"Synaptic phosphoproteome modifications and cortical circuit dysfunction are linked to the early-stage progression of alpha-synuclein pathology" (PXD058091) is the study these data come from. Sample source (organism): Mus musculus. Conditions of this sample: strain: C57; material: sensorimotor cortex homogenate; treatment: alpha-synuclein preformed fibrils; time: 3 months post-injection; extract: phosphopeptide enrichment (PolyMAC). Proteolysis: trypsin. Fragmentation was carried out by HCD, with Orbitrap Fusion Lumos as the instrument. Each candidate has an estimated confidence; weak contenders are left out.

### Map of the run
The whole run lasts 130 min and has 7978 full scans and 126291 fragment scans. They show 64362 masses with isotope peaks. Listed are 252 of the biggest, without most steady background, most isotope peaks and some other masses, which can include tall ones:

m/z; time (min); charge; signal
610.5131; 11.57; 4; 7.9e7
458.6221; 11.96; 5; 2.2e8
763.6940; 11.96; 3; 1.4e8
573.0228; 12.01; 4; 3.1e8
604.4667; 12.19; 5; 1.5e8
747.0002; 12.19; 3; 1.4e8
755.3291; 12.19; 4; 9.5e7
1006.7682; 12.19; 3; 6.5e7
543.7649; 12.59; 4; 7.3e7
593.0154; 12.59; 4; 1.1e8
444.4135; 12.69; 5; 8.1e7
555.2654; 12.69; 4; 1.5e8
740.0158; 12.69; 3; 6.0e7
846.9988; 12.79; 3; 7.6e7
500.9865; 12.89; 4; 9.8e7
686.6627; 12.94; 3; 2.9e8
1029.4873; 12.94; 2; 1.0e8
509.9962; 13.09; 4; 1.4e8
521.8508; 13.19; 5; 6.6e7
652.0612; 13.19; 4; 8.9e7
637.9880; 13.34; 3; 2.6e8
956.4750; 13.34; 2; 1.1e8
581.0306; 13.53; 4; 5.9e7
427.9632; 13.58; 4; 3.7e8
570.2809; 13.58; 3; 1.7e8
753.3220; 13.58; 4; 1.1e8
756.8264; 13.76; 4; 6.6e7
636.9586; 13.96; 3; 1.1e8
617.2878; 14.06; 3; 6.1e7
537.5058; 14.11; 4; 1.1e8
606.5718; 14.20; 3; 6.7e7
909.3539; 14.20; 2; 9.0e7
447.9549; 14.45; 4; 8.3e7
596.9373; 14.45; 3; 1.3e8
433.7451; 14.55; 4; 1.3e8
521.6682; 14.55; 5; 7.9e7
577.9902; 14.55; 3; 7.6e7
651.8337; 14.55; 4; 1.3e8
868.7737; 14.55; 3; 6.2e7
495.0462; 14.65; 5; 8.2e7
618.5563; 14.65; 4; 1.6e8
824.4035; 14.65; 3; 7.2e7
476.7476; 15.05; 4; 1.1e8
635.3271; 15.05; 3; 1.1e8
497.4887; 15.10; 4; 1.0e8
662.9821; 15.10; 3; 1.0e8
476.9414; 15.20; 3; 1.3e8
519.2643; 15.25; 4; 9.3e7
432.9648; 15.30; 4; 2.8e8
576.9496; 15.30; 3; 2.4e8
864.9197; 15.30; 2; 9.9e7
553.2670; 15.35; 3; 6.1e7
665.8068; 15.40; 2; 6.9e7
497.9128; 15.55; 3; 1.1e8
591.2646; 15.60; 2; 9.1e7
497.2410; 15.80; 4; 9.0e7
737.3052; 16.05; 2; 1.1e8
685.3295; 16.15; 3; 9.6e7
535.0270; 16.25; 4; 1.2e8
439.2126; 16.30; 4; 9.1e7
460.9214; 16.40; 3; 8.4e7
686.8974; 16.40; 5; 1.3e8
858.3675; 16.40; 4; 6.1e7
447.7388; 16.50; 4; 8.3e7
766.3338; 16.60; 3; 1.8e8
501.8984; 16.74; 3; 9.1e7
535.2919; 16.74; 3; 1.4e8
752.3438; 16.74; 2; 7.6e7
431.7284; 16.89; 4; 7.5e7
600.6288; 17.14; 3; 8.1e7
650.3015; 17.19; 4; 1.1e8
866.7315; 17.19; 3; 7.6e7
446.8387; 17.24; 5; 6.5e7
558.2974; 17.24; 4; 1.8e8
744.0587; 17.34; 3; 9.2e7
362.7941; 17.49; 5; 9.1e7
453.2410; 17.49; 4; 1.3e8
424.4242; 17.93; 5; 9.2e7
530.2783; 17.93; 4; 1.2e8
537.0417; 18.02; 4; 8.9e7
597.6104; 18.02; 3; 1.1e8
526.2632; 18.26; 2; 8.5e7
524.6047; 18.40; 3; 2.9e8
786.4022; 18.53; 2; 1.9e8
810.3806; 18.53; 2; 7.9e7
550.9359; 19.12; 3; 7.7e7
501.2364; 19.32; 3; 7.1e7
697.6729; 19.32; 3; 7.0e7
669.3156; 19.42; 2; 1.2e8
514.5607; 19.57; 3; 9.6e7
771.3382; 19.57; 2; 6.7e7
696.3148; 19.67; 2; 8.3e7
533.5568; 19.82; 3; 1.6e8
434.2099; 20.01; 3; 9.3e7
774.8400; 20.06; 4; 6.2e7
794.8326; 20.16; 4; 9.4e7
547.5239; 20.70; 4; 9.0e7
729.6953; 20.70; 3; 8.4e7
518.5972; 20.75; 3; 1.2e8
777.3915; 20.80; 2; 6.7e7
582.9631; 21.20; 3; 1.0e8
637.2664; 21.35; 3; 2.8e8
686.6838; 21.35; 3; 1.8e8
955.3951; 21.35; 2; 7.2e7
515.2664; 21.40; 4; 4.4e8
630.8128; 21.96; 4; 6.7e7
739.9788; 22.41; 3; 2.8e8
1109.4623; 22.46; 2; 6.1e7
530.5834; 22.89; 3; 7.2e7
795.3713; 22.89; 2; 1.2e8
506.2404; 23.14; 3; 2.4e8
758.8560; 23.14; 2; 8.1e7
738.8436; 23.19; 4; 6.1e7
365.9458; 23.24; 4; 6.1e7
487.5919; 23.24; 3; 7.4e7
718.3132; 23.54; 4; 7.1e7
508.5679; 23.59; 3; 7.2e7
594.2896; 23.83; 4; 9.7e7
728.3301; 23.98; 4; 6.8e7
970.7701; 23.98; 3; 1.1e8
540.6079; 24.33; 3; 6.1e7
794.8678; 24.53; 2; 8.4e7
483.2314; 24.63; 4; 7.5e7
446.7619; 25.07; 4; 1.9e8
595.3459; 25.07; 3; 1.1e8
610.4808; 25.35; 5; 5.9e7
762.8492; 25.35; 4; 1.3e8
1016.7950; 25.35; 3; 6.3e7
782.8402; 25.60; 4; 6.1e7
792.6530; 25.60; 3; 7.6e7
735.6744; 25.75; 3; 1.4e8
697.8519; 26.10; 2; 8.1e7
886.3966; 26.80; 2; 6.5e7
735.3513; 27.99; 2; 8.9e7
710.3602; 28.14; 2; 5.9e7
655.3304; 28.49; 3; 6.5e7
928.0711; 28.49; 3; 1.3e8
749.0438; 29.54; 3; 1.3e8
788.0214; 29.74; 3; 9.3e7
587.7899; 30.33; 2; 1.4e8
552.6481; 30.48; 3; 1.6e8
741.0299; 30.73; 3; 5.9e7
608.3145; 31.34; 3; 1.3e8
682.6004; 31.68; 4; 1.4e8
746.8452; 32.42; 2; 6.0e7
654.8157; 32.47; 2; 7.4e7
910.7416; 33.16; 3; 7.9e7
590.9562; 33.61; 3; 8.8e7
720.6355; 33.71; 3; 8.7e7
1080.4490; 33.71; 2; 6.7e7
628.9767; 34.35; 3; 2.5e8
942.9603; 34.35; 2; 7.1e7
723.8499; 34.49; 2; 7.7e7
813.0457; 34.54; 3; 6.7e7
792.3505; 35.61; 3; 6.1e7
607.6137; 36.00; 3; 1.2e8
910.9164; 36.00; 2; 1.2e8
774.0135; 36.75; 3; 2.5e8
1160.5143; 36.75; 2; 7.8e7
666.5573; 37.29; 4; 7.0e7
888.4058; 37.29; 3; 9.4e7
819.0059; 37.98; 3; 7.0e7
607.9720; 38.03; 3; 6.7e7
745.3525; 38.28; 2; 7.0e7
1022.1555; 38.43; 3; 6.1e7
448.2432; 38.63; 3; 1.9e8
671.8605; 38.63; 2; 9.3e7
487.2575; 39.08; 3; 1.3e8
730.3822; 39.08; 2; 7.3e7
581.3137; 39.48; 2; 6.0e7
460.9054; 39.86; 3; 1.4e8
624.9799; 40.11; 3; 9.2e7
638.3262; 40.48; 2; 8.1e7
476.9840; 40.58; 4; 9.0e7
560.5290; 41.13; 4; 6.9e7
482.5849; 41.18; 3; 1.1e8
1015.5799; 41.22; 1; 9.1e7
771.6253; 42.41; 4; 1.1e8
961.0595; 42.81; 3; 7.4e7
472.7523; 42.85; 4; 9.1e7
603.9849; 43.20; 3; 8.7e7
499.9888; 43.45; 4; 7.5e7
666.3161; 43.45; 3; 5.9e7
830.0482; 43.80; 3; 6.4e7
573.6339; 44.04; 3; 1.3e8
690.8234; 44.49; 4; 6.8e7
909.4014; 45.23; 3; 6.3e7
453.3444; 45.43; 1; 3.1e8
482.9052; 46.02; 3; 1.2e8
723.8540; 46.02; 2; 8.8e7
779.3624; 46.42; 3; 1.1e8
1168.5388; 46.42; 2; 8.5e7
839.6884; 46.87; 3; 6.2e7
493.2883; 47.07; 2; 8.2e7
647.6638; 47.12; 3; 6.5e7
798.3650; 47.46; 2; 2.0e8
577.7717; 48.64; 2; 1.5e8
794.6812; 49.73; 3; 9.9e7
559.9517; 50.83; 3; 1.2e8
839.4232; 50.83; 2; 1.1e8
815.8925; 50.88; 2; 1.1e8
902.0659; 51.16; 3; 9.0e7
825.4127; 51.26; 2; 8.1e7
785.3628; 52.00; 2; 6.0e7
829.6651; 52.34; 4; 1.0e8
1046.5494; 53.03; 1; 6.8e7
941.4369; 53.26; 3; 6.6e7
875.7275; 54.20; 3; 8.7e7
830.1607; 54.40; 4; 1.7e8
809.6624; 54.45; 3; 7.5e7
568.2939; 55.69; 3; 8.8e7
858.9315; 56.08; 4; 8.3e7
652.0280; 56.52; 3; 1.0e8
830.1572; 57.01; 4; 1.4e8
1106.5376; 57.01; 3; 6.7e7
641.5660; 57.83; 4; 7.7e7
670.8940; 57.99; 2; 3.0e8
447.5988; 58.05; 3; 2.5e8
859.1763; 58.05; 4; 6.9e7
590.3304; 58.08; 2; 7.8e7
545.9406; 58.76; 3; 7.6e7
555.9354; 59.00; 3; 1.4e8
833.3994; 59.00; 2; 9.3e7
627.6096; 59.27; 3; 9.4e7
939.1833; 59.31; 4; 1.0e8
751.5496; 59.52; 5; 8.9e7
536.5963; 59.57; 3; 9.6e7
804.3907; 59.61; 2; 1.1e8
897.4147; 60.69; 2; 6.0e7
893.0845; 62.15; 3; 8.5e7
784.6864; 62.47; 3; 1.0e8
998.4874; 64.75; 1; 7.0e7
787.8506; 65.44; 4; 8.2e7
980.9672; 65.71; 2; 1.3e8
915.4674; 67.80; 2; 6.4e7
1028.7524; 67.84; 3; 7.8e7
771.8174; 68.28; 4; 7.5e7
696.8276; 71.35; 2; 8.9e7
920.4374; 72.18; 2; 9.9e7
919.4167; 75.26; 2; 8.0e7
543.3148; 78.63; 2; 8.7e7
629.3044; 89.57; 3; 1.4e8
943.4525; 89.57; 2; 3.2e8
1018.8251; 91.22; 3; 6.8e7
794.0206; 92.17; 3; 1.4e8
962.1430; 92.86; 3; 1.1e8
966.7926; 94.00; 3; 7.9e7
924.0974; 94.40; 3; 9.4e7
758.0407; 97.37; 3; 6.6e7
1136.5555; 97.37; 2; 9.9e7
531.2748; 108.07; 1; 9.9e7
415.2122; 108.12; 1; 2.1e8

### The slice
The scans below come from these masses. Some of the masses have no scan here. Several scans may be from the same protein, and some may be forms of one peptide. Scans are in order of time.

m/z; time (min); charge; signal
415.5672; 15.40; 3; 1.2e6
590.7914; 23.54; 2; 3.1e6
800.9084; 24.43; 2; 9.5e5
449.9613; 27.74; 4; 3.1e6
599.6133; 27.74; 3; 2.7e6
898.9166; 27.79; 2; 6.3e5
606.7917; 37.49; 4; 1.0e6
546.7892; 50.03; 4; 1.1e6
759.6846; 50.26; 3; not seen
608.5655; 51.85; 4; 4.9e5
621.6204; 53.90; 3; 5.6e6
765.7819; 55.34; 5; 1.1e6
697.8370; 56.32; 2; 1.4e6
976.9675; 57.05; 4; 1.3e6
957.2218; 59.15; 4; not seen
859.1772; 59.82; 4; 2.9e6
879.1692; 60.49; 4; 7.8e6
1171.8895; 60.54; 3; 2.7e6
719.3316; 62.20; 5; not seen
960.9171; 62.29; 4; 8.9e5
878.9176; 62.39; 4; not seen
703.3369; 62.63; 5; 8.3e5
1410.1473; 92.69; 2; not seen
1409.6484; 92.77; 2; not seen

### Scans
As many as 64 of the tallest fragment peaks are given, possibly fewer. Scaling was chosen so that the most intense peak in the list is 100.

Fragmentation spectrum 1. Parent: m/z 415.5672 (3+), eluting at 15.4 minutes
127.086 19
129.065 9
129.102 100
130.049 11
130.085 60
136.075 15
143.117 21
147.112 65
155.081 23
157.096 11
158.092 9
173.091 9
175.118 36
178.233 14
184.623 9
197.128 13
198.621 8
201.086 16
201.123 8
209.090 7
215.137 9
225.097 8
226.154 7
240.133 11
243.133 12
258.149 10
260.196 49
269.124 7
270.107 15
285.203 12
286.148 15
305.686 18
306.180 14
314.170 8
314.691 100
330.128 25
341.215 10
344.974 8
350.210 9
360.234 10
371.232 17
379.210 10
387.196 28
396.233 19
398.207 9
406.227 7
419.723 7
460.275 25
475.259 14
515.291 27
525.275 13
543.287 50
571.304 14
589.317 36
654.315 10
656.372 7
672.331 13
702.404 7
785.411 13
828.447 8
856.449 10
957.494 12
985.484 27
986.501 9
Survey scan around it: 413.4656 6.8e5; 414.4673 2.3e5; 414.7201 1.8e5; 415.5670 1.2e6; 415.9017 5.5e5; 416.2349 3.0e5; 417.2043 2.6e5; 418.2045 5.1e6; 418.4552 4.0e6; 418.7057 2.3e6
Fragment ions: 147.112 y1 | 260.196 y2 | 460.275 y4 | 589.317 y5 | 702.404 y6 | 285.203 b2 | 543.287 b4 | 656.372 b5 | 785.411 b6 | 856.449 b7 | 985.484 b8 | 129.102 y1-H2O | 130.085 y1-NH3 | 371.232 y3-H2O | 571.304 y5-H2O | 396.233 b3-H2O | 198.621 b3-H2O^2 | 525.275 b4-H2O | 419.723 b7-H2O^2 | 515.291 a4 | 957.494 a8 | 314.170 int(IEA) | 330.128 int(EAE)
Putative peptide: RKEEIEAEIK [0.90]

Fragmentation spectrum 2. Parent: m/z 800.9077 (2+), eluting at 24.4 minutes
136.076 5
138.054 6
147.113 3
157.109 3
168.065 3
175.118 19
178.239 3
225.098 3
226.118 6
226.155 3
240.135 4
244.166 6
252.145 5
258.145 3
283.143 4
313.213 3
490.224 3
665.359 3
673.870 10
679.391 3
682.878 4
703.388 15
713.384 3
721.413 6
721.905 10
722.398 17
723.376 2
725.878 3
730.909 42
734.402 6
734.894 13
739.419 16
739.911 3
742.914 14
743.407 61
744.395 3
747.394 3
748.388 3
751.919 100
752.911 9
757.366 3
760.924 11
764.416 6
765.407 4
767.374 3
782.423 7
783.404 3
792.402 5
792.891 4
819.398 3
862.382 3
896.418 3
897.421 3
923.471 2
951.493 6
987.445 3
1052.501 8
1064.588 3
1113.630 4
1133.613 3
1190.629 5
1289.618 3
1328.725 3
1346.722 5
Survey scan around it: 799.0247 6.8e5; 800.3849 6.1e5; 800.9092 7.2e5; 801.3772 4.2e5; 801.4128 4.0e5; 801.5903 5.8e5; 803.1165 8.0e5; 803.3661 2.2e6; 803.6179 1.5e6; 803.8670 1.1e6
Fragment ions: 175.118 y1 | 739.419 y6 | 951.493 y8 | 1064.588 y9 | 313.213 b2 | 862.382 b7 | 1289.618 b11 | 157.109 y1-H2O | 721.413 y6-H2O | 722.398 y6-NH3 | 1133.613 y10-H3PO4 | 1190.629 y11-H3PO4 | 1346.722 y12-H3PO4 | 673.870 y12-H3PO4^2 | 764.416 b7-H3PO4 | 1328.725 b12-H3PO4 | 751.919 precursor-H3PO4^2 | 792.402 precursor-NH3^2
Putative peptide: RRGS[Phospho]LPDNSILHR [0.99]
Protein: Sorbin and SH3 domain-containing protein 2 (Sorbs2, Q3UTJ2)

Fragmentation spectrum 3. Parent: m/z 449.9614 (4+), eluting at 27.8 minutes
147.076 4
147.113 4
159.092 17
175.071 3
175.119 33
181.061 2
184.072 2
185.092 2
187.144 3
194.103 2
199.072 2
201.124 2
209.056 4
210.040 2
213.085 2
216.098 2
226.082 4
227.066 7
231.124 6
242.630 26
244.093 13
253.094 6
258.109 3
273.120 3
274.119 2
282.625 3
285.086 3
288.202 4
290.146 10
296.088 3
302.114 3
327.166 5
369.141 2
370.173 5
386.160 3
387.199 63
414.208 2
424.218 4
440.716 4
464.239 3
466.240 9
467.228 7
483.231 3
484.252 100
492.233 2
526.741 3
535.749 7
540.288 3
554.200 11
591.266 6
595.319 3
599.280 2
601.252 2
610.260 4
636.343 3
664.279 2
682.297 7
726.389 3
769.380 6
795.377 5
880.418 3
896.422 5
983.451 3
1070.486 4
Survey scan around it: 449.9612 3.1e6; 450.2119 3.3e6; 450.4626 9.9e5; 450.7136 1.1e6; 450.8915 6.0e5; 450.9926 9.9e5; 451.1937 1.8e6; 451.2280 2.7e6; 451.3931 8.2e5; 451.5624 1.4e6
Fragment ions: 175.119 y1 | 290.146 y2 | 387.199 y3 | 194.103 y3^2 | 484.252 y4 | 242.630 y4^2 | 599.280 y5 | 244.093 b2 | 273.120 y2-NH3 | 370.173 y3-NH3 | 466.240 y4-H2O | 467.228 y4-NH3 | 226.082 b2-H2O | 227.066 b2-NH3 | 880.418 b8-NH3 | 440.716 b8-NH3^2 | 591.266 b10-NH3^2 | 216.098 a2 | 147.076 int(SS-CO) | 175.071 int(SS) | 185.092 int(DP-CO) | 213.085 int(DP) | 253.094 int(HD) | 274.119 int(DW-CO) | 302.114 int(DW) | 554.200 int(HDWD) | 159.092 imm(W)
Putative peptide: DQSSTLKHDWDPPDR [0.90]
Protein: Sorbin and SH3 domain-containing protein 2 (Sorbs2, Q3UTJ2)

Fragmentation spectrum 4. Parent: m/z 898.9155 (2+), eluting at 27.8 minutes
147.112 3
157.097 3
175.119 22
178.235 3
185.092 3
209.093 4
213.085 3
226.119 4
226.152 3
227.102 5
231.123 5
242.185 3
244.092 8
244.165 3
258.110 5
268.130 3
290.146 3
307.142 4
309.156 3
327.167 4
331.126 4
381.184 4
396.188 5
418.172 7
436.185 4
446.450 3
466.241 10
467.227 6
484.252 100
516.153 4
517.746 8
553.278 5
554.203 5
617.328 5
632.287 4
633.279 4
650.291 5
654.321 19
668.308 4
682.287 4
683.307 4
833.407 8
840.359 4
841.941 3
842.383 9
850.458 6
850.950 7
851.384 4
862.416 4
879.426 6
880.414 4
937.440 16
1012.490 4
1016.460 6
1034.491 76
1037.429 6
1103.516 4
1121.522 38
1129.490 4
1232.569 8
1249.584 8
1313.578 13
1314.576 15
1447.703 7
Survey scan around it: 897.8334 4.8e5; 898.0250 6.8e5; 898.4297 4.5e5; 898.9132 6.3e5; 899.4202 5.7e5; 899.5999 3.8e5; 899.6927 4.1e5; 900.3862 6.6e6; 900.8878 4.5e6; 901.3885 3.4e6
Same neutral mass as scan 3, in a different charge state and at about the same time. The peaks in common include scan 3's b2, y1, y2 and y4.
Fragment ions: 175.119 y1 | 290.146 y2 | 484.252 y4 | 1037.429 y8 | 244.092 b2 | 331.126 b3 | 632.287 b6 | 1313.578 b11 | 466.241 y4-H2O | 467.227 y4-NH3 | 879.426 b8-H2O | 880.414 b8-NH3 | 554.203 int(HDWD) | 1314.576 b11 isotope
Putative peptide: DQSSTLKHDWDPPDR [0.99]
Protein: Sorbin and SH3 domain-containing protein 2 (Sorbs2, Q3UTJ2)

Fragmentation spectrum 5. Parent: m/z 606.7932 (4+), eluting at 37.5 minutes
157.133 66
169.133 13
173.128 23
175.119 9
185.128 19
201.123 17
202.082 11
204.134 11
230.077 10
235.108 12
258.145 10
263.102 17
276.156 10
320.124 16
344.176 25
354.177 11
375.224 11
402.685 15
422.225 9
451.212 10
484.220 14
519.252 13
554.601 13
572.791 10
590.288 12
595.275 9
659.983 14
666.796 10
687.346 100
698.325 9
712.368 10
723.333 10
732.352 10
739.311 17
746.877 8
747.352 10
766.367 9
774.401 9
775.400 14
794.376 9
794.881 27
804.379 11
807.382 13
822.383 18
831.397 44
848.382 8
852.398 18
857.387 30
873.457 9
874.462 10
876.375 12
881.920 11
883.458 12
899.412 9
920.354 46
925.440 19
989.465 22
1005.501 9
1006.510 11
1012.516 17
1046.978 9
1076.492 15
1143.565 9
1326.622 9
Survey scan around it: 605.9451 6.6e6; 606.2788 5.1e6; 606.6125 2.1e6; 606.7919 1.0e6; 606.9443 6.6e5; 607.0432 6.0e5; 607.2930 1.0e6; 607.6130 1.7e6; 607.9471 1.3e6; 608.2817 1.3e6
Fragment ions: 422.225 y4 | 739.311 y7 | 876.375 y8 | 989.465 y9 | 1076.492 y10 | 1326.622 y12 | 732.352 y13^2 | 831.397 y15^2 | 554.601 y15^3 | 881.920 y16^2 | 925.440 y17^2 | 659.983 y19^3 | 1046.978 y20^2 | 698.325 y20^3 | 747.352 y21^3 | 185.128 b2 | 723.333 y13-H2O^2 | 822.383 y15-H2O^2 | 157.133 a2 | 320.124 int(FDG)
Putative peptide: AIFDGASTPTHHLSLHSDDSSTK [0.99]
Protein: Cerebral cavernous malformations protein 2 homolog (Ccm2, Q8K2Y9)

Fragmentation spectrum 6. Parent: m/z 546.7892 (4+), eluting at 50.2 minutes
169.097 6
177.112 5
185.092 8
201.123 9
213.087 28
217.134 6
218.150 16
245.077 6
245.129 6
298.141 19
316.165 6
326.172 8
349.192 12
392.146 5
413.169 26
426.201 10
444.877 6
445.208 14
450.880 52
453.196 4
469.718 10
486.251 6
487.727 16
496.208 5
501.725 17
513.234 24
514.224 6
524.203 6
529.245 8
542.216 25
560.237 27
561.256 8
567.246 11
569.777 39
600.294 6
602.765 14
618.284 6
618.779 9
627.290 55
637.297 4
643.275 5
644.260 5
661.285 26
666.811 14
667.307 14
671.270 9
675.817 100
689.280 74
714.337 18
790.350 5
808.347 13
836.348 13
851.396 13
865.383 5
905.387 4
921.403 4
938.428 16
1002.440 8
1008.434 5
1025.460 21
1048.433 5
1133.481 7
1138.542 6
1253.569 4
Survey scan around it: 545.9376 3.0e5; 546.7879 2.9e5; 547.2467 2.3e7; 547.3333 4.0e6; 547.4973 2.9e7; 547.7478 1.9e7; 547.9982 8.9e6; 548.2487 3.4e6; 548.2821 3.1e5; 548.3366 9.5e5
Fragment ions: no assignments
Putative peptide: no confident match
Seems to contain ions of: FPAEDEFPDLSSHNNHMAK (4+, m/z 547.25): 218.150 y2 | 245.129 b2 | 316.165 b3 | 349.192 y3 | 445.208 b4 | 486.251 y4 | 560.237 b5 | 600.294 y5 | 689.280 b6 | 714.337 y6 | 836.348 b7 | 851.396 y7 | 938.428 y8 | 1025.460 y9 | 1048.433 b9 | 1138.542 y10 | 1253.569 y11

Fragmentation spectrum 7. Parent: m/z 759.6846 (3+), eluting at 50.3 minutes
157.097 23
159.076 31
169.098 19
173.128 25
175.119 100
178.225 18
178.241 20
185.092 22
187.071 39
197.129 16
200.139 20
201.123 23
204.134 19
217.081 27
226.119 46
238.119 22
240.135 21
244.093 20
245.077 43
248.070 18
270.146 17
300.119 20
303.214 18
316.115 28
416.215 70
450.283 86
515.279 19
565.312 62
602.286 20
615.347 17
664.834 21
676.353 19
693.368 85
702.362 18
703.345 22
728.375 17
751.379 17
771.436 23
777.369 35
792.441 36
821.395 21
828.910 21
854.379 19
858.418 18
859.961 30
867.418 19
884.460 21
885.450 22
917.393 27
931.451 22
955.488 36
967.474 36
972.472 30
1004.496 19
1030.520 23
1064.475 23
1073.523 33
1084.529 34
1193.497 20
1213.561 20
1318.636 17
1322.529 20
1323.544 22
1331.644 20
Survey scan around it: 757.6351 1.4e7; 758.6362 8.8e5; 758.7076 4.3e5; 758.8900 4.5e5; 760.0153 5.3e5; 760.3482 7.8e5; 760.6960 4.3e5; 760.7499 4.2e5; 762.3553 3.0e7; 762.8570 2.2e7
Fragment ions: 175.119 y1 | 303.214 y2 | 450.283 y3 | 565.312 y4 | 693.368 y5 | 792.441 y6 | 955.488 y7 | 1084.529 y8 | 1213.561 y9 | 187.071 b2 | 316.115 b3 | 917.393 b8 | 1193.497 b10 | 1322.529 b11 | 676.353 y5-NH3 | 972.472 y15-H2O^2 | 159.076 a2 | 1323.544 b11 isotope
Putative peptide: ADETKDEQFEEYVQN[Deamidated]FKR [0.98]
Protein: Amphiphysin (Amph, Q7TQF7)

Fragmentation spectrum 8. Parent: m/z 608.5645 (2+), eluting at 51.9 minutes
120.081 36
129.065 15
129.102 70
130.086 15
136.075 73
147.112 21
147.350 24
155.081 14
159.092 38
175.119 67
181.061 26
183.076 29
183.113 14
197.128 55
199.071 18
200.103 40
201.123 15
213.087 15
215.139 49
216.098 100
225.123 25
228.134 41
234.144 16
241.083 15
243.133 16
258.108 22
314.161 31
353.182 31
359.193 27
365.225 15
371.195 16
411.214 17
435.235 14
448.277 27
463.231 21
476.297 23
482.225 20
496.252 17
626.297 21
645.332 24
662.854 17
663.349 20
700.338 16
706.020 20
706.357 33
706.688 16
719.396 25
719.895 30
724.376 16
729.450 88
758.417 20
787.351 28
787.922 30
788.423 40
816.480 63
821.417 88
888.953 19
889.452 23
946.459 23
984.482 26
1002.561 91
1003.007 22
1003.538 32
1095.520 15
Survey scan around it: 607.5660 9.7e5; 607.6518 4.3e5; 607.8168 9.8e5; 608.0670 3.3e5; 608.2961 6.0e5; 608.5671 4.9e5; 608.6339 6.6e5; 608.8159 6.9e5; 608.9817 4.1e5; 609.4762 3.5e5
Fragment ions: no assignments
Putative peptide: none found
Seems to contain ions of: ELQELVQYPVEHPDK (3+, m/z 608.64): 147.112 y1 | 243.133 b2 | 359.193 y3 | 371.195 b3 | 496.252 y4 | 821.417 y7 | 984.482 y8

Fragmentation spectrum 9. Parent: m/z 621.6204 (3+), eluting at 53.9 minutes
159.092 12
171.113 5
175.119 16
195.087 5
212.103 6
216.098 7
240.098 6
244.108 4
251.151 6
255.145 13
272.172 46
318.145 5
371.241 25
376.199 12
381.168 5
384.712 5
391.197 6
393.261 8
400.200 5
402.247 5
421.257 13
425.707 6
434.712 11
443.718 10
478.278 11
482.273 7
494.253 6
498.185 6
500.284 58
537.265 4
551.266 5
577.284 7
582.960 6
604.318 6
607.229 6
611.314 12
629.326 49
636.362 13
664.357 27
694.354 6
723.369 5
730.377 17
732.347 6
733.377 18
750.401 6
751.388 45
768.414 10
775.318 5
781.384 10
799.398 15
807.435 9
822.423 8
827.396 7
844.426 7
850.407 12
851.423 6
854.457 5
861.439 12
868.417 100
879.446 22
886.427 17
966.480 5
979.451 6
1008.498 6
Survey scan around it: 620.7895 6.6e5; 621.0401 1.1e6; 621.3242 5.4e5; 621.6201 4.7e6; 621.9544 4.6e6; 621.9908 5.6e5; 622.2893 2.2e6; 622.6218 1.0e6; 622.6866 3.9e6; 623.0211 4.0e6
Fragment ions: 175.119 y1 | 272.172 y2 | 371.241 y3 | 500.284 y4 | 629.326 y5 | 730.377 y6 | 171.113 b2 | 421.257 b4 | 478.278 b5 | 664.357 b6 | 751.388 b7 | 376.199 b7^2 | 879.446 b8 | 966.480 b9 | 255.145 y2-NH3 | 482.273 y4-H2O | 611.314 y5-H2O | 799.398 y7-H3PO4 | 400.200 y7-H3PO4^2 | 886.427 y8-H3PO4 | 443.718 y8-H3PO4^2 | 551.266 y10-H3PO4^2 | 733.377 b7-H2O | 861.439 b8-H2O | 393.261 a4 | 636.362 a6 | 195.087 int(HG) | 216.098 int(SQ) | 244.108 int(GW) | 251.151 int(LH) | 381.168 int(HGW) | 494.253 int(LHGW) | 159.092 imm(W)
Putative peptide: GLLHGWSQSS[Phospho]TEEVPR [0.98]
Protein: Sorbin and SH3 domain-containing protein 2 (Sorbs2, Q3UTJ2)

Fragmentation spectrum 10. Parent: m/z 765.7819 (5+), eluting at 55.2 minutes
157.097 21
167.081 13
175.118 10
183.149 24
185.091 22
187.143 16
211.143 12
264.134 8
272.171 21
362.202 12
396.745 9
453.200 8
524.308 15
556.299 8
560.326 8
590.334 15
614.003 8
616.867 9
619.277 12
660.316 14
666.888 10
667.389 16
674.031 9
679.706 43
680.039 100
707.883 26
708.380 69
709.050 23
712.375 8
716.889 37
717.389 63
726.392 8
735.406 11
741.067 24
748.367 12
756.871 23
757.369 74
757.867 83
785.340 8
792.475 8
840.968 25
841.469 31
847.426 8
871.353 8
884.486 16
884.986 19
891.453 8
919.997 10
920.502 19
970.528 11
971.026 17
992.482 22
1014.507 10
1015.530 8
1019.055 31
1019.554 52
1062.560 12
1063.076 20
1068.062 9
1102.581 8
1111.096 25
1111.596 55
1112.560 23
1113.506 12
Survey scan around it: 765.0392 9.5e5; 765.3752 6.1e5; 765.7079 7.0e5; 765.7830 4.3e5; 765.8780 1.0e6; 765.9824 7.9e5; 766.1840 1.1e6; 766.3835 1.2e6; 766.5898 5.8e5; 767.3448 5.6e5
Fragment ions: 175.118 y1 | 272.171 y2 | 792.475 y7 | 396.745 y7^2 | 524.308 y10^2 | 666.888 y13^2 | 735.406 y14^2 | 840.968 y16^2 | 884.486 y17^2 | 919.997 y18^2 | 970.528 y19^2 | 1019.055 y20^2 | 679.706 y20^3 | 1062.560 y21^2 | 1111.096 y22^2 | 741.067 y22^3 | 1102.581 y22-NH3^2 | 660.316 b6-H3PO4 | 757.369 b7-H3PO4 | 453.200 int(PPEE) | 667.389 y13^2 isotope | 680.039 y20^3 isotope | 841.469 y16^2 isotope | 884.986 y17^2 isotope | 920.502 y18^2 isotope | 971.026 y19^2 isotope | 1019.554 y20^2 isotope | 1111.596 y22^2 isotope
Putative peptide: IAKT[Phospho]PS[Phospho]PPEEPSPLPSPTASPNHTLAPASPAPVRPR [0.80]; else IAKT[Phospho]PSPPEEPS[Phospho]PLPSPTASPNHTLAPASPAPVRPR [0.05]
The doubt is over which residue is modified.
Protein: Amphiphysin (Amph, Q7TQF7)

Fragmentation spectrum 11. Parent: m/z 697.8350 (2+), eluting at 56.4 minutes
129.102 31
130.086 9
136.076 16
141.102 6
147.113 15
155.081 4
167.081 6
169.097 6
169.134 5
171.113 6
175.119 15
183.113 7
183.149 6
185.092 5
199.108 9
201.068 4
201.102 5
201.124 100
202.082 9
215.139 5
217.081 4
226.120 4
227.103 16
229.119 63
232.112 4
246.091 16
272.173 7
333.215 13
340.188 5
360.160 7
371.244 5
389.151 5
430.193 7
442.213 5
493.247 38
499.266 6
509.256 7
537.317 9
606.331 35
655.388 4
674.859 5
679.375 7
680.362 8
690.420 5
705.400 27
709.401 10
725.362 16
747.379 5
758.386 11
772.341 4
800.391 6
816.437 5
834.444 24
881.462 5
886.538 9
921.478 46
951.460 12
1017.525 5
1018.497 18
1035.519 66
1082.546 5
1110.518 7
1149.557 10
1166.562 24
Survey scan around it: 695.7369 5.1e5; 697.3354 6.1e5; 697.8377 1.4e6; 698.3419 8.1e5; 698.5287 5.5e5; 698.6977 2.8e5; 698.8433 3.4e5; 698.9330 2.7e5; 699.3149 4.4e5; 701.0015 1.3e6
Fragment ions: 147.113 y1 | 333.215 y3 | 493.247 y4 | 606.331 y5 | 705.400 y6 | 834.444 y7 | 921.478 y8 | 1035.519 y9 | 1166.562 y10 | 229.119 b2 | 360.160 b3 | 129.102 y1-H2O | 130.086 y1-NH3 | 816.437 y7-H2O | 1018.497 y9-NH3 | 509.256 y9-H2O^2 | 201.124 a2 | 202.082 int(NS) | 217.081 int(SE) | 246.091 int(MN) | 430.193 int(NSEV)
Putative peptide: DLMNSEVIC[Carbamidomethyl]SVK [0.99]
Protein: Sorbin and SH3 domain-containing protein 2 (Sorbs2, Q3UTJ2)

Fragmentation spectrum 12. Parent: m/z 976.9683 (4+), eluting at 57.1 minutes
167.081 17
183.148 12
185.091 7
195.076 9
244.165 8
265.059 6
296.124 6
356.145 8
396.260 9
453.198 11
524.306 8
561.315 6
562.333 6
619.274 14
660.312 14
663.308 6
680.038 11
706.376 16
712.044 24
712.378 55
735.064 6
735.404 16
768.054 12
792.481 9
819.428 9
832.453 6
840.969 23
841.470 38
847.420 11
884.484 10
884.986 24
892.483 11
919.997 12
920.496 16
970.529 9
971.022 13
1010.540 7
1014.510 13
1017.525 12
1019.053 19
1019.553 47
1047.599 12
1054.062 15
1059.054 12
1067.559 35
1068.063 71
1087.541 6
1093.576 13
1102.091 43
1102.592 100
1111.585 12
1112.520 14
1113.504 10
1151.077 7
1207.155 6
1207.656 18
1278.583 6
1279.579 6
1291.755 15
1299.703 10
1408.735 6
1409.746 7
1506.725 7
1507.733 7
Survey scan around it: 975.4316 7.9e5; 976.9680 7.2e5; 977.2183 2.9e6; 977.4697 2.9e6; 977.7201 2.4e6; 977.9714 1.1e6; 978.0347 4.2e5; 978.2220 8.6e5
Fragment ions: 792.481 y7 | 1047.599 y10 | 524.306 y10^2 | 840.969 y16^2 | 884.484 y17^2 | 919.997 y18^2 | 970.529 y19^2 | 1019.053 y20^2 | 1151.077 y22^2 | 832.453 y16-NH3^2 | 1010.540 y20-NH3^2 | 1102.091 y22-H3PO4^2 | 1207.155 y24-H3PO4^2 | 396.260 b4-H3PO4 | 660.312 b6-H3PO4 | 1506.725 b14-H3PO4 | 356.145 int(PEE) | 453.198 int(PPEE) | 841.470 y16^2 isotope | 920.496 y18^2 isotope | 971.022 y19^2 isotope | 1102.592 y22-H3PO4^2 isotope | 1507.733 b14-H3PO4 isotope
Putative peptide: IAKT[Phospho]PS[Phospho]PPEEPSPLPS[Phospho]PTASPNHTLAPASPAPVRPR [0.75]; else IAKT[Phospho]PSPPEEPS[Phospho]PLPS[Phospho]PTASPNHTLAPASPAPVRPR [0.05]
The doubt is over which residue is modified.
Protein: Amphiphysin (Amph, Q7TQF7)

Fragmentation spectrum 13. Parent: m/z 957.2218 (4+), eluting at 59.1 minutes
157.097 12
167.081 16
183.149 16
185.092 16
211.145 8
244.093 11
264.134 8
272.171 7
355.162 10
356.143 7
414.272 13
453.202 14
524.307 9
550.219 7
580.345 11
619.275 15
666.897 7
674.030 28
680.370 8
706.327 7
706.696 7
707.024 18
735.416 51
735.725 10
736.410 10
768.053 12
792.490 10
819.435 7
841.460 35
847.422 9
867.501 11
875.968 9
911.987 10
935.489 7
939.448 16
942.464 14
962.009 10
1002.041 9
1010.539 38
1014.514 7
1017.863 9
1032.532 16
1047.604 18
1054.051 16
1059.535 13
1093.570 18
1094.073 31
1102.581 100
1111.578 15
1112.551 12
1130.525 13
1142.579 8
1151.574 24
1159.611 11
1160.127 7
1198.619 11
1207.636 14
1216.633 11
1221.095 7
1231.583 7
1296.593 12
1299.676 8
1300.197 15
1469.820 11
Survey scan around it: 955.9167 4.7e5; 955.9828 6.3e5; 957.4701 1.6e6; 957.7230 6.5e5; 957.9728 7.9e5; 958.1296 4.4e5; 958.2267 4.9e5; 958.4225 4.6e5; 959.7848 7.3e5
Fragment ions: 272.171 y2 | 792.490 y7 | 1047.604 y10 | 524.307 y10^2 | 666.897 y13^2 | 1469.820 y14 | 735.416 y14^2 | 841.460 y16^2 | 1059.535 y20^2 | 706.696 y20^3 | 1151.574 y22^2 | 768.053 y22^3 | 942.464 y27^3 | 414.272 b4 | 1130.525 b10 | 706.327 b13^2 | 875.968 y17-H3PO4^2 | 962.009 y19-H3PO4^2 | 1010.539 y20-H3PO4^2 | 1054.051 y21-H3PO4^2 | 1102.581 y22-H3PO4^2 | 1142.579 y22-H2O^2 | 1207.636 y24-H3PO4^2 | 1299.676 y26-H3PO4^2 | 580.345 b6-H3PO4 | 1032.532 b10-H3PO4 | 1216.633 b12-H3PO4 | 1296.593 b12-H2O | 157.097 int(PS-CO) | 167.081 int(PS-H2O) | 183.149 int(PL-CO) | 185.092 int(PS) | 211.145 int(PL) | 356.143 int(PEE) | 453.202 int(PPEE)
Putative peptide: IAKTPS[Phospho]PPEEPSPLPSPTAS[Phospho]PN[Deamidated]HTLAPASPAPVRPR [0.90]
Protein: Amphiphysin (Amph, Q7TQF7)

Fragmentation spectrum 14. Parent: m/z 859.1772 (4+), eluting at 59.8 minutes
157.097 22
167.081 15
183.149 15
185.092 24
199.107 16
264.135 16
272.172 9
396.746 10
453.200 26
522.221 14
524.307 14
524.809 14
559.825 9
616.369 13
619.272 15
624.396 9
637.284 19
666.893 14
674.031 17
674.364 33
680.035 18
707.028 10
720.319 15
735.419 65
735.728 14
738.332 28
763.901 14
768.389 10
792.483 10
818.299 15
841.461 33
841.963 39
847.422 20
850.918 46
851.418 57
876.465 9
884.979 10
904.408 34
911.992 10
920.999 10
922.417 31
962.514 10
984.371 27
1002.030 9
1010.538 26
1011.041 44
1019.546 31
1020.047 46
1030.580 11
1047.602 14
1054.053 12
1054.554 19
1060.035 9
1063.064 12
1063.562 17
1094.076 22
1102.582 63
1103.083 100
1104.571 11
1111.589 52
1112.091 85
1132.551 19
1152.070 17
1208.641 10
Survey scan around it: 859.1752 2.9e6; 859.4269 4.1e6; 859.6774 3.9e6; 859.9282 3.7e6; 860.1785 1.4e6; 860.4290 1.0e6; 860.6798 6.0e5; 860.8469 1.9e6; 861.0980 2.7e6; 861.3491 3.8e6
Relative to scan 13, this peptide measures about 392.18 Da lighter. Recurring here: that scan's y2, y7, y10, y10^2, y13^2, y14^2 and y16^2. Moved by the same mass: scan 13's b10 to 738.332 (b7 here).
Fragment ions: 272.172 y2 | 624.396 y5 | 792.483 y7 | 396.746 y7^2 | 1047.602 y10 | 524.307 y10^2 | 559.825 y11^2 | 616.369 y12^2 | 666.893 y13^2 | 735.419 y14^2 | 841.461 y16^2 | 884.979 y17^2 | 199.107 b2 | 738.332 b7 | 922.417 b9 | 1132.551 b11 | 1030.580 y10-NH3 | 876.465 y17-NH3^2 | 911.992 y18-NH3^2 | 1010.538 y20-H3PO4^2 | 1054.053 y21-H3PO4^2 | 1102.582 y22-H3PO4^2 | 720.319 b7-H2O | 904.408 b9-H2O | 453.200 int(PPEE) | 637.284 int(PSPPEE) | 524.809 y10^2 isotope | 841.963 y16^2 isotope | 1011.041 y20-H3PO4^2 isotope | 1054.554 y21-H3PO4^2 isotope | 1103.083 y22-H3PO4^2 isotope
Putative peptide: TPSPPEEPSPLPSPT[Phospho]ASPN[Deamidated]HTLAPASPAPVRPR [0.90]
Protein: Amphiphysin (Amph, Q7TQF7)

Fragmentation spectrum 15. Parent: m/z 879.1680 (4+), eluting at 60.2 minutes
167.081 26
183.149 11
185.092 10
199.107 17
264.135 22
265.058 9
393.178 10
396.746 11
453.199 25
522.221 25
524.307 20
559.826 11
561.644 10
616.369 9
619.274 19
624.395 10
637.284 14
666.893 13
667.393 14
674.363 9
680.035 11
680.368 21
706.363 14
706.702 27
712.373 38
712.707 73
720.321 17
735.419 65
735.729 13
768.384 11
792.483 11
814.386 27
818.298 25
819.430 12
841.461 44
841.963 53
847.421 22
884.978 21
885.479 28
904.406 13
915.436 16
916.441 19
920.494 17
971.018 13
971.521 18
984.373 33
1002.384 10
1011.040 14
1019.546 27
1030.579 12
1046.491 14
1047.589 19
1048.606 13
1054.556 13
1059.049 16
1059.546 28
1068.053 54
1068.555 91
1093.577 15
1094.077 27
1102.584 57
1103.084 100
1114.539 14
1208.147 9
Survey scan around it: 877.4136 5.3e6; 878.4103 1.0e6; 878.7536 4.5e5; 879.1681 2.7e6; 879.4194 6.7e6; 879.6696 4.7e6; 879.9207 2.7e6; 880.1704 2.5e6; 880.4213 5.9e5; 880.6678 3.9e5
Compared with scan 14, the neutral mass is about 79.96 Da heavier. Recurring here: that scan's y7^2, y10^2, y11^2, y12^2, y13^2, y14^2, y16^2 and y17^2. Shifted by that mass: that scan's b9 to 1002.384.
Fragment ions: 624.395 y5 | 792.483 y7 | 396.746 y7^2 | 524.307 y10^2 | 559.826 y11^2 | 616.369 y12^2 | 666.893 y13^2 | 735.419 y14^2 | 841.461 y16^2 | 884.978 y17^2 | 920.494 y18^2 | 199.107 b2 | 1002.384 b9 | 1030.579 y10-NH3 | 1102.584 y22-H3PO4^2 | 720.321 b7-H2O | 904.406 b9-H3PO4 | 984.373 b9-H2O | 1114.539 b11-H3PO4 | 453.199 int(PPEE) | 637.284 int(PSPPEE) | 667.393 y13^2 isotope | 841.963 y16^2 isotope | 885.479 y17^2 isotope | 1103.084 y22-H3PO4^2 isotope
Putative peptide: TPSPPEEPS[Phospho]PLPSPT[Phospho]ASPN[Deamidated]HTLAPASPAPVRPR [0.90]
Protein: Amphiphysin (Amph, Q7TQF7)

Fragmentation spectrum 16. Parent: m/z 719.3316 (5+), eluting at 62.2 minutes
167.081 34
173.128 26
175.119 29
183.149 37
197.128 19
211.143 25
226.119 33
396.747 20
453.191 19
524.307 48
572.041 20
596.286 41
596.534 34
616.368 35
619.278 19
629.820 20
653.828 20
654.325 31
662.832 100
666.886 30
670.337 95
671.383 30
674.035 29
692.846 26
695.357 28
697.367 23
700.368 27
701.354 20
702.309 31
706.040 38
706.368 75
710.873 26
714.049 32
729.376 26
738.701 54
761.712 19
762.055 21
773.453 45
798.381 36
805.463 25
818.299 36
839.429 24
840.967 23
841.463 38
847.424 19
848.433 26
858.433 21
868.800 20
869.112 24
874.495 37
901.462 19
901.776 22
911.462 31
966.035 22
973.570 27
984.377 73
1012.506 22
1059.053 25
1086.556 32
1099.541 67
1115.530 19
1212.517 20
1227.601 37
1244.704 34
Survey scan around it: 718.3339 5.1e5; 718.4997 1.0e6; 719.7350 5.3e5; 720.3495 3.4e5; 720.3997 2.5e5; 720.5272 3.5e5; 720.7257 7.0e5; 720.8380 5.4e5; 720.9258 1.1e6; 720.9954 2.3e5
Fragment ions: 175.119 y1 | 396.747 y7^2 | 524.307 y10^2 | 616.368 y12^2 | 666.886 y13^2 | 840.967 y16^2 | 1059.053 y20^2 | 706.368 y20^3 | 818.299 b7 | 1212.517 b11 | 984.377 b9-H2O | 841.463 y16^2 isotope
Putative peptide: TPS[Phospho]PPEEPSPLPS[Phospho]PTAS[Phospho]PNHTLAPASPAPVRPR [0.20]; else TPS[Phospho]PPEEPS[Phospho]PLPSPTAS[Phospho]PNHTLAPASPAPVRPR [0.15]; else T[Phospho]PSPPEEPS[Phospho]PLPSPTAS[Phospho]PNHTLAPASPAPVRPR [0.10]; else T[Phospho]PSPPEEPSPLPS[Phospho]PTAS[Phospho]PNHTLAPASPAPVRPR [0.10]
The doubt is over which residue is modified.
Protein: Amphiphysin (Amph, Q7TQF7), if the peptide is right

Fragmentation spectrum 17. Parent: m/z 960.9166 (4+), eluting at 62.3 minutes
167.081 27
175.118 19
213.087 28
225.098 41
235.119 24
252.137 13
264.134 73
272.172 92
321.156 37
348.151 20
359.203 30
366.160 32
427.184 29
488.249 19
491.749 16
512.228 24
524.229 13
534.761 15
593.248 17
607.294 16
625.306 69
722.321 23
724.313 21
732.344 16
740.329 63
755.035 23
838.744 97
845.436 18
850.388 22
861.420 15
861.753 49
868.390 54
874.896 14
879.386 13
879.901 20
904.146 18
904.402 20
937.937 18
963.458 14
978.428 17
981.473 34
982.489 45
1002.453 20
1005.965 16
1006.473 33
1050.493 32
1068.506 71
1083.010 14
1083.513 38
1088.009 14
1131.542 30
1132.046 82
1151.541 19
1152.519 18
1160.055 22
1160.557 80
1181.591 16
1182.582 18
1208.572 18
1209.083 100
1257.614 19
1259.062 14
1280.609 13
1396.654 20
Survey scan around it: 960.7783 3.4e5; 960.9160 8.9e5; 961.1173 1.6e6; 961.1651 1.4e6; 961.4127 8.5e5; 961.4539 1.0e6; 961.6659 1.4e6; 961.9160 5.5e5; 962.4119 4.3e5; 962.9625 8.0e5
Fragment ions: 175.118 y1 | 272.172 y2 | 359.203 y3 | 488.249 y4 | 625.306 y5 | 740.329 y6 | 868.390 y7 | 981.473 y8 | 1068.506 y9 | 534.761 y9^2 | 1181.591 y10 | 1005.965 y18^2 | 366.160 b3 | 524.229 b5 | 607.294 y5-H2O | 722.321 y6-H2O | 850.388 y7-H2O | 963.458 y8-H2O | 1050.493 y9-H2O | 348.151 b3-H2O | 593.248 b6-H3PO4 | 427.184 int(PDVD) | 1006.473 y18^2 isotope
Putative peptide: MPHSAS[Phospho]FPDVDTTSNYHAQDYGSALSLQDHESPR [0.70]; else MPHSASFPDVDTTS[Phospho]NYHAQDYGSALSLQDHESPR [0.05]; else MPHS[Phospho]ASFPDVDTTSNYHAQDYGSALSLQDHESPR [0.05]
The doubt is over which residue is modified.
Protein: Sorbin and SH3 domain-containing protein 2 (Sorbs2, Q3UTJ2), if the peptide is right

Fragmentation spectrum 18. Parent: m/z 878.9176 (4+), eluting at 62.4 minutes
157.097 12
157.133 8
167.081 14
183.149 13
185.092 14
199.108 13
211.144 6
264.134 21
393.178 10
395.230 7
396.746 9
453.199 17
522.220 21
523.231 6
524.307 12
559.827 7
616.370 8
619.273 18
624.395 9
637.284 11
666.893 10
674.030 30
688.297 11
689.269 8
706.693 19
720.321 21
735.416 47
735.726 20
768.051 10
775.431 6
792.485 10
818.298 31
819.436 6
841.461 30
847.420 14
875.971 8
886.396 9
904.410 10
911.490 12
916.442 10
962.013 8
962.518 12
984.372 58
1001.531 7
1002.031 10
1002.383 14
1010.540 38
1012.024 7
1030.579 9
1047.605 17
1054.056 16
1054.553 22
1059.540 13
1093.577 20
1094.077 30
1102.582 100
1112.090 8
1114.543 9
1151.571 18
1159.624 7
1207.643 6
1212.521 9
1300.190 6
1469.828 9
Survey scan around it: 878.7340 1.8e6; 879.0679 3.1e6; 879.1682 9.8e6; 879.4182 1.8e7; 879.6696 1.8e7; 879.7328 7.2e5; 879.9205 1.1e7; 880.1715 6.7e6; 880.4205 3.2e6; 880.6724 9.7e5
Fragment ions: 624.395 y5 | 792.485 y7 | 396.746 y7^2 | 1047.605 y10 | 524.307 y10^2 | 559.827 y11^2 | 616.370 y12^2 | 666.893 y13^2 | 1469.828 y14 | 735.416 y14^2 | 199.108 b2 | 818.298 b7 | 1002.383 b9 | 1212.521 b11 | 1030.579 y10-NH3 | 875.971 y17-NH3^2 | 911.490 y18-NH3^2 | 962.013 y19-NH3^2 | 1010.540 y20-NH3^2 | 720.321 b7-H3PO4 | 904.410 b9-H3PO4 | 984.372 b9-H2O | 1114.543 b11-H3PO4 | 395.230 int(PSPL) | 453.199 int(PPEE) | 637.284 int(PPEEPS) | 962.518 y19-NH3^2 isotope
Putative peptide: TPS[Phospho]PPEEPSPLPS[Phospho]PTASPNHTLAPASPAPVRPR [0.35]; else TPS[Phospho]PPEEPSPLPSPTAS[Phospho]PNHTLAPASPAPVRPR [0.35]
The doubt is over which residue is modified.
Protein: Amphiphysin (Amph, Q7TQF7), if the peptide is right

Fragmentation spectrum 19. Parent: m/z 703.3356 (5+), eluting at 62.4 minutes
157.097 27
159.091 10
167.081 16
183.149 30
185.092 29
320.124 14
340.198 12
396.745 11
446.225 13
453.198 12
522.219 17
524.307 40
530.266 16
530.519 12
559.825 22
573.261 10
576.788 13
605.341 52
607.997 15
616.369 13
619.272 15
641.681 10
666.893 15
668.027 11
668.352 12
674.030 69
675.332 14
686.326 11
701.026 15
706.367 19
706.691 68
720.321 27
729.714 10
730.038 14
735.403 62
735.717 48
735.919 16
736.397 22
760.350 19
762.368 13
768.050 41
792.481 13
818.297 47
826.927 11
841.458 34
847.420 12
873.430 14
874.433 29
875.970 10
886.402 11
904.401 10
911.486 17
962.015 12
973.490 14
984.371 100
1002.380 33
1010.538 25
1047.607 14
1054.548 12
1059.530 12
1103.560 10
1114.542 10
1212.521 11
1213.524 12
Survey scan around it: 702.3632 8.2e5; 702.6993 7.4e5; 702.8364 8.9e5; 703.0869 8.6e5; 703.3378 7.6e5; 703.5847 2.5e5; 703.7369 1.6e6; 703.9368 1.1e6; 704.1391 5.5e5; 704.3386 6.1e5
Fragment ions: 792.481 y7 | 396.745 y7^2 | 1047.607 y10 | 524.307 y10^2 | 559.825 y11^2 | 616.369 y12^2 | 666.893 y13^2 | 818.297 b7 | 1002.380 b9 | 1212.521 b11 | 875.970 y17-NH3^2 | 911.486 y18-NH3^2 | 962.015 y19-NH3^2 | 1010.538 y20-NH3^2 | 720.321 b7-H3PO4 | 904.401 b9-H3PO4 | 984.371 b9-H2O | 1114.542 b11-H3PO4 | 453.198 int(PPEE) | 1213.524 b11 isotope
Putative peptide: T[Phospho]PSPPEEPSPLPS[Phospho]PTASPNHTLAPASPAPVRPR [0.25]; else T[Phospho]PSPPEEPSPLPSPTAS[Phospho]PNHTLAPASPAPVRPR [0.25]; else TPS[Phospho]PPEEPSPLPSPTAS[Phospho]PNHTLAPASPAPVRPR [0.15]; else TPS[Phospho]PPEEPSPLPS[Phospho]PTASPNHTLAPASPAPVRPR [0.15]
The doubt is over which residue is modified.
Protein: Amphiphysin (Amph, Q7TQF7), if the peptide is right

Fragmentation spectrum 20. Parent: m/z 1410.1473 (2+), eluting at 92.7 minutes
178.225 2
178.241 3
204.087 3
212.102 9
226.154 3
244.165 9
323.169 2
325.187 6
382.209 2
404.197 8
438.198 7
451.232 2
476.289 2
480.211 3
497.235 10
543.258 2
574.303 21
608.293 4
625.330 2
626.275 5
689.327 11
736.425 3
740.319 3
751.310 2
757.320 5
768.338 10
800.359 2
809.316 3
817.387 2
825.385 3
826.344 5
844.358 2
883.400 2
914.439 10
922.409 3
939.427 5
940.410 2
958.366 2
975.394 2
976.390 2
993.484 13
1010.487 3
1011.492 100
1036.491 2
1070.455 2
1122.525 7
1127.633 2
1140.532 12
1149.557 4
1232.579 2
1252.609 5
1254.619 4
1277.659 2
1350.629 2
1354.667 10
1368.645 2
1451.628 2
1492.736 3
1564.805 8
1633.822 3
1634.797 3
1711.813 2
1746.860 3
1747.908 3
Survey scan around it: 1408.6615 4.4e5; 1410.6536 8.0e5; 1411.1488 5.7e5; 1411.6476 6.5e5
Fragment ions: 244.165 y2 | 404.197 y3 | 574.303 y5 | 689.327 y6 | 817.387 y7 | 914.439 y8 | 1011.492 y9 | 1140.532 y10 | 1354.667 y12 | 1564.805 y14 | 543.258 b5 | 844.358 b8 | 975.394 b9 | 226.154 y2-H2O | 800.359 y7-NH3 | 1122.525 y10-H2O | 1633.822 y15-H3PO4 | 826.344 b8-H2O | 958.366 b9-NH3 | 1070.455 b10-H2O | 212.102 int(PN) | 323.169 int(PPQ) | 325.187 int(PNL) | 382.209 int(PNLG) | 438.198 int(PPQN[Deamidated]) | 497.235 int(PNLGD) | 626.275 int(PNLGDE) | 976.390 b9 isotope
Putative peptide: SMPNLGDEMLS[Phospho]PITLEPPQN[Deamidated]GLC[Carbamidomethyl]PK [0.90]
Protein: Sorbin and SH3 domain-containing protein 2 (Sorbs2, Q3UTJ2)

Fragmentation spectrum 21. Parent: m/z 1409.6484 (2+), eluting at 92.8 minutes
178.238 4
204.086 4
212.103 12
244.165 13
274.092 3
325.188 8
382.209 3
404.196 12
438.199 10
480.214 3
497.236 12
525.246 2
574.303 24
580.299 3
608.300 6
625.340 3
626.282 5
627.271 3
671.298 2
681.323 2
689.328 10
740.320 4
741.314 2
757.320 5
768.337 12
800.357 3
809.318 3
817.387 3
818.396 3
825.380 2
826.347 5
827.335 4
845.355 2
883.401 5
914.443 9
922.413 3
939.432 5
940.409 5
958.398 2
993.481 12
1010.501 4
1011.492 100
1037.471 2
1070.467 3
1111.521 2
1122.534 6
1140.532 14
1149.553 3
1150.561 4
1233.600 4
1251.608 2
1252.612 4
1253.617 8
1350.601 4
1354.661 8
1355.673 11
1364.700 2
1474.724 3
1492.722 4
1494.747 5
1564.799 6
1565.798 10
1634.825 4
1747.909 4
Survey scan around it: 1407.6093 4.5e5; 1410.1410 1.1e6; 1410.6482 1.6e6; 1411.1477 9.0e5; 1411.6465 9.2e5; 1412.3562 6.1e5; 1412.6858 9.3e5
Compared with scan 20, this peptide measures about 1.00 Da lighter. The peaks in common include scan 20's y2, y3 and y5. Moved by the same mass: scan 20's y9 to 1010.501.
Fragment ions: 244.165 y2 | 404.196 y3 | 574.303 y5 | 1010.501 y9 | 1252.612 y11 | 993.481 y9-NH3 | 1122.534 y10-NH3 | 1251.608 y23-H3PO4^2 | 525.246 b5-H2O | 826.347 b8-H2O | 827.335 b8-NH3 | 1070.467 b10-H2O | 325.188 int(PNL) | 382.209 int(PNLG) | 497.236 int(PNLGD)
Putative peptide: SMPNLGDEMLS[Phospho]PITLEPPQNGLC[Carbamidomethyl]PK [0.60]; else S[Phospho]MPNLGDEMLSPITLEPPQNGLC[Carbamidomethyl]PK [0.20]; else SMPNLGDEMLSPIT[Phospho]LEPPQNGLC[Carbamidomethyl]PK [0.10]
The doubt is over which residue is modified.
Protein: Sorbin and SH3 domain-containing protein 2 (Sorbs2, Q3UTJ2)

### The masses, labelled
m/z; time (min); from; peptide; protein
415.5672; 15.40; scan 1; RKEEIEAEIK; -
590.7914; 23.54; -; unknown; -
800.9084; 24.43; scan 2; RRGS[Phospho]LPDNSILHR; Sorbs2
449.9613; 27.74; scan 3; DQSSTLKHDWDPPDR; Sorbs2
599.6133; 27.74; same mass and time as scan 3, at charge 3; DQSSTLKHDWDPPDR; Sorbs2
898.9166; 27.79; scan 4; DQSSTLKHDWDPPDR; Sorbs2
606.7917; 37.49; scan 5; AIFDGASTPTHHLSLHSDDSSTK; Ccm2
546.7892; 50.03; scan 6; unknown; -
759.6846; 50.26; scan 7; ADETKDEQFEEYVQN[Deamidated]FKR; Amph
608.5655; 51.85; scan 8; unknown; -
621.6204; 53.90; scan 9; GLLHGWSQSS[Phospho]TEEVPR; Sorbs2
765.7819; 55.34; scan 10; IAKT[Phospho]PS[Phospho]PPEEPSPLPSPTASPNHTLAPASPAPVRPR (site uncertain); Amph
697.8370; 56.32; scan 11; DLMNSEVIC[Carbamidomethyl]SVK; Sorbs2
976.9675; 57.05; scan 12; IAKT[Phospho]PS[Phospho]PPEEPSPLPS[Phospho]PTASPNHTLAPASPAPVRPR (site uncertain); Amph
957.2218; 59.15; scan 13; IAKTPS[Phospho]PPEEPSPLPSPTAS[Phospho]PN[Deamidated]HTLAPASPAPVRPR; Amph
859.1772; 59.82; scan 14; TPSPPEEPSPLPSPT[Phospho]ASPN[Deamidated]HTLAPASPAPVRPR; Amph
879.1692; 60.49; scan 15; TPSPPEEPS[Phospho]PLPSPT[Phospho]ASPN[Deamidated]HTLAPASPAPVRPR; Amph
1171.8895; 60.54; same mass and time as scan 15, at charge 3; TPSPPEEPS[Phospho]PLPSPT[Phospho]ASPN[Deamidated]HTLAPASPAPVRPR; Amph
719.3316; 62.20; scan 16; TPS[Phospho]PPEEPSPLPS[Phospho]PTAS[Phospho]PNHTLAPASPAPVRPR (only a guess); Amph, if the peptide is right
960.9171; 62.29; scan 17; MPHSAS[Phospho]FPDVDTTSNYHAQDYGSALSLQDHESPR (uncertain); Sorbs2, if the peptide is right
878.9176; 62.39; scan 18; TPS[Phospho]PPEEPSPLPS[Phospho]PTASPNHTLAPASPAPVRPR (only a guess); Amph, if the peptide is right
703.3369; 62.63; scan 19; T[Phospho]PSPPEEPSPLPS[Phospho]PTASPNHTLAPASPAPVRPR (only a guess); Amph, if the peptide is right
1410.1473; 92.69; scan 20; SMPNLGDEMLS[Phospho]PITLEPPQN[Deamidated]GLC[Carbamidomethyl]PK; Sorbs2
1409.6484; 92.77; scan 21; SMPNLGDEMLS[Phospho]PITLEPPQNGLC[Carbamidomethyl]PK (site uncertain); Sorbs2

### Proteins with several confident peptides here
- Scans 2, 3, 4, 9, 11, 20 and 21: 5 peptides of Sorbin and SH3 domain-containing protein 2 (Sorbs2, Q3UTJ2). These scans cover residues 264-278, 543-554, 568-583, 602-626 and 826-838 of its 1180 residues. Scan 17 may belong here too.
- Scans 7, 10, 12, 13, 14 and 15: 3 peptides of Amphiphysin (Amph, Q7TQF7). These scans cover residues 31-48 and 257-292 of its 686 residues. Scans 16, 18 and 19 may belong here too.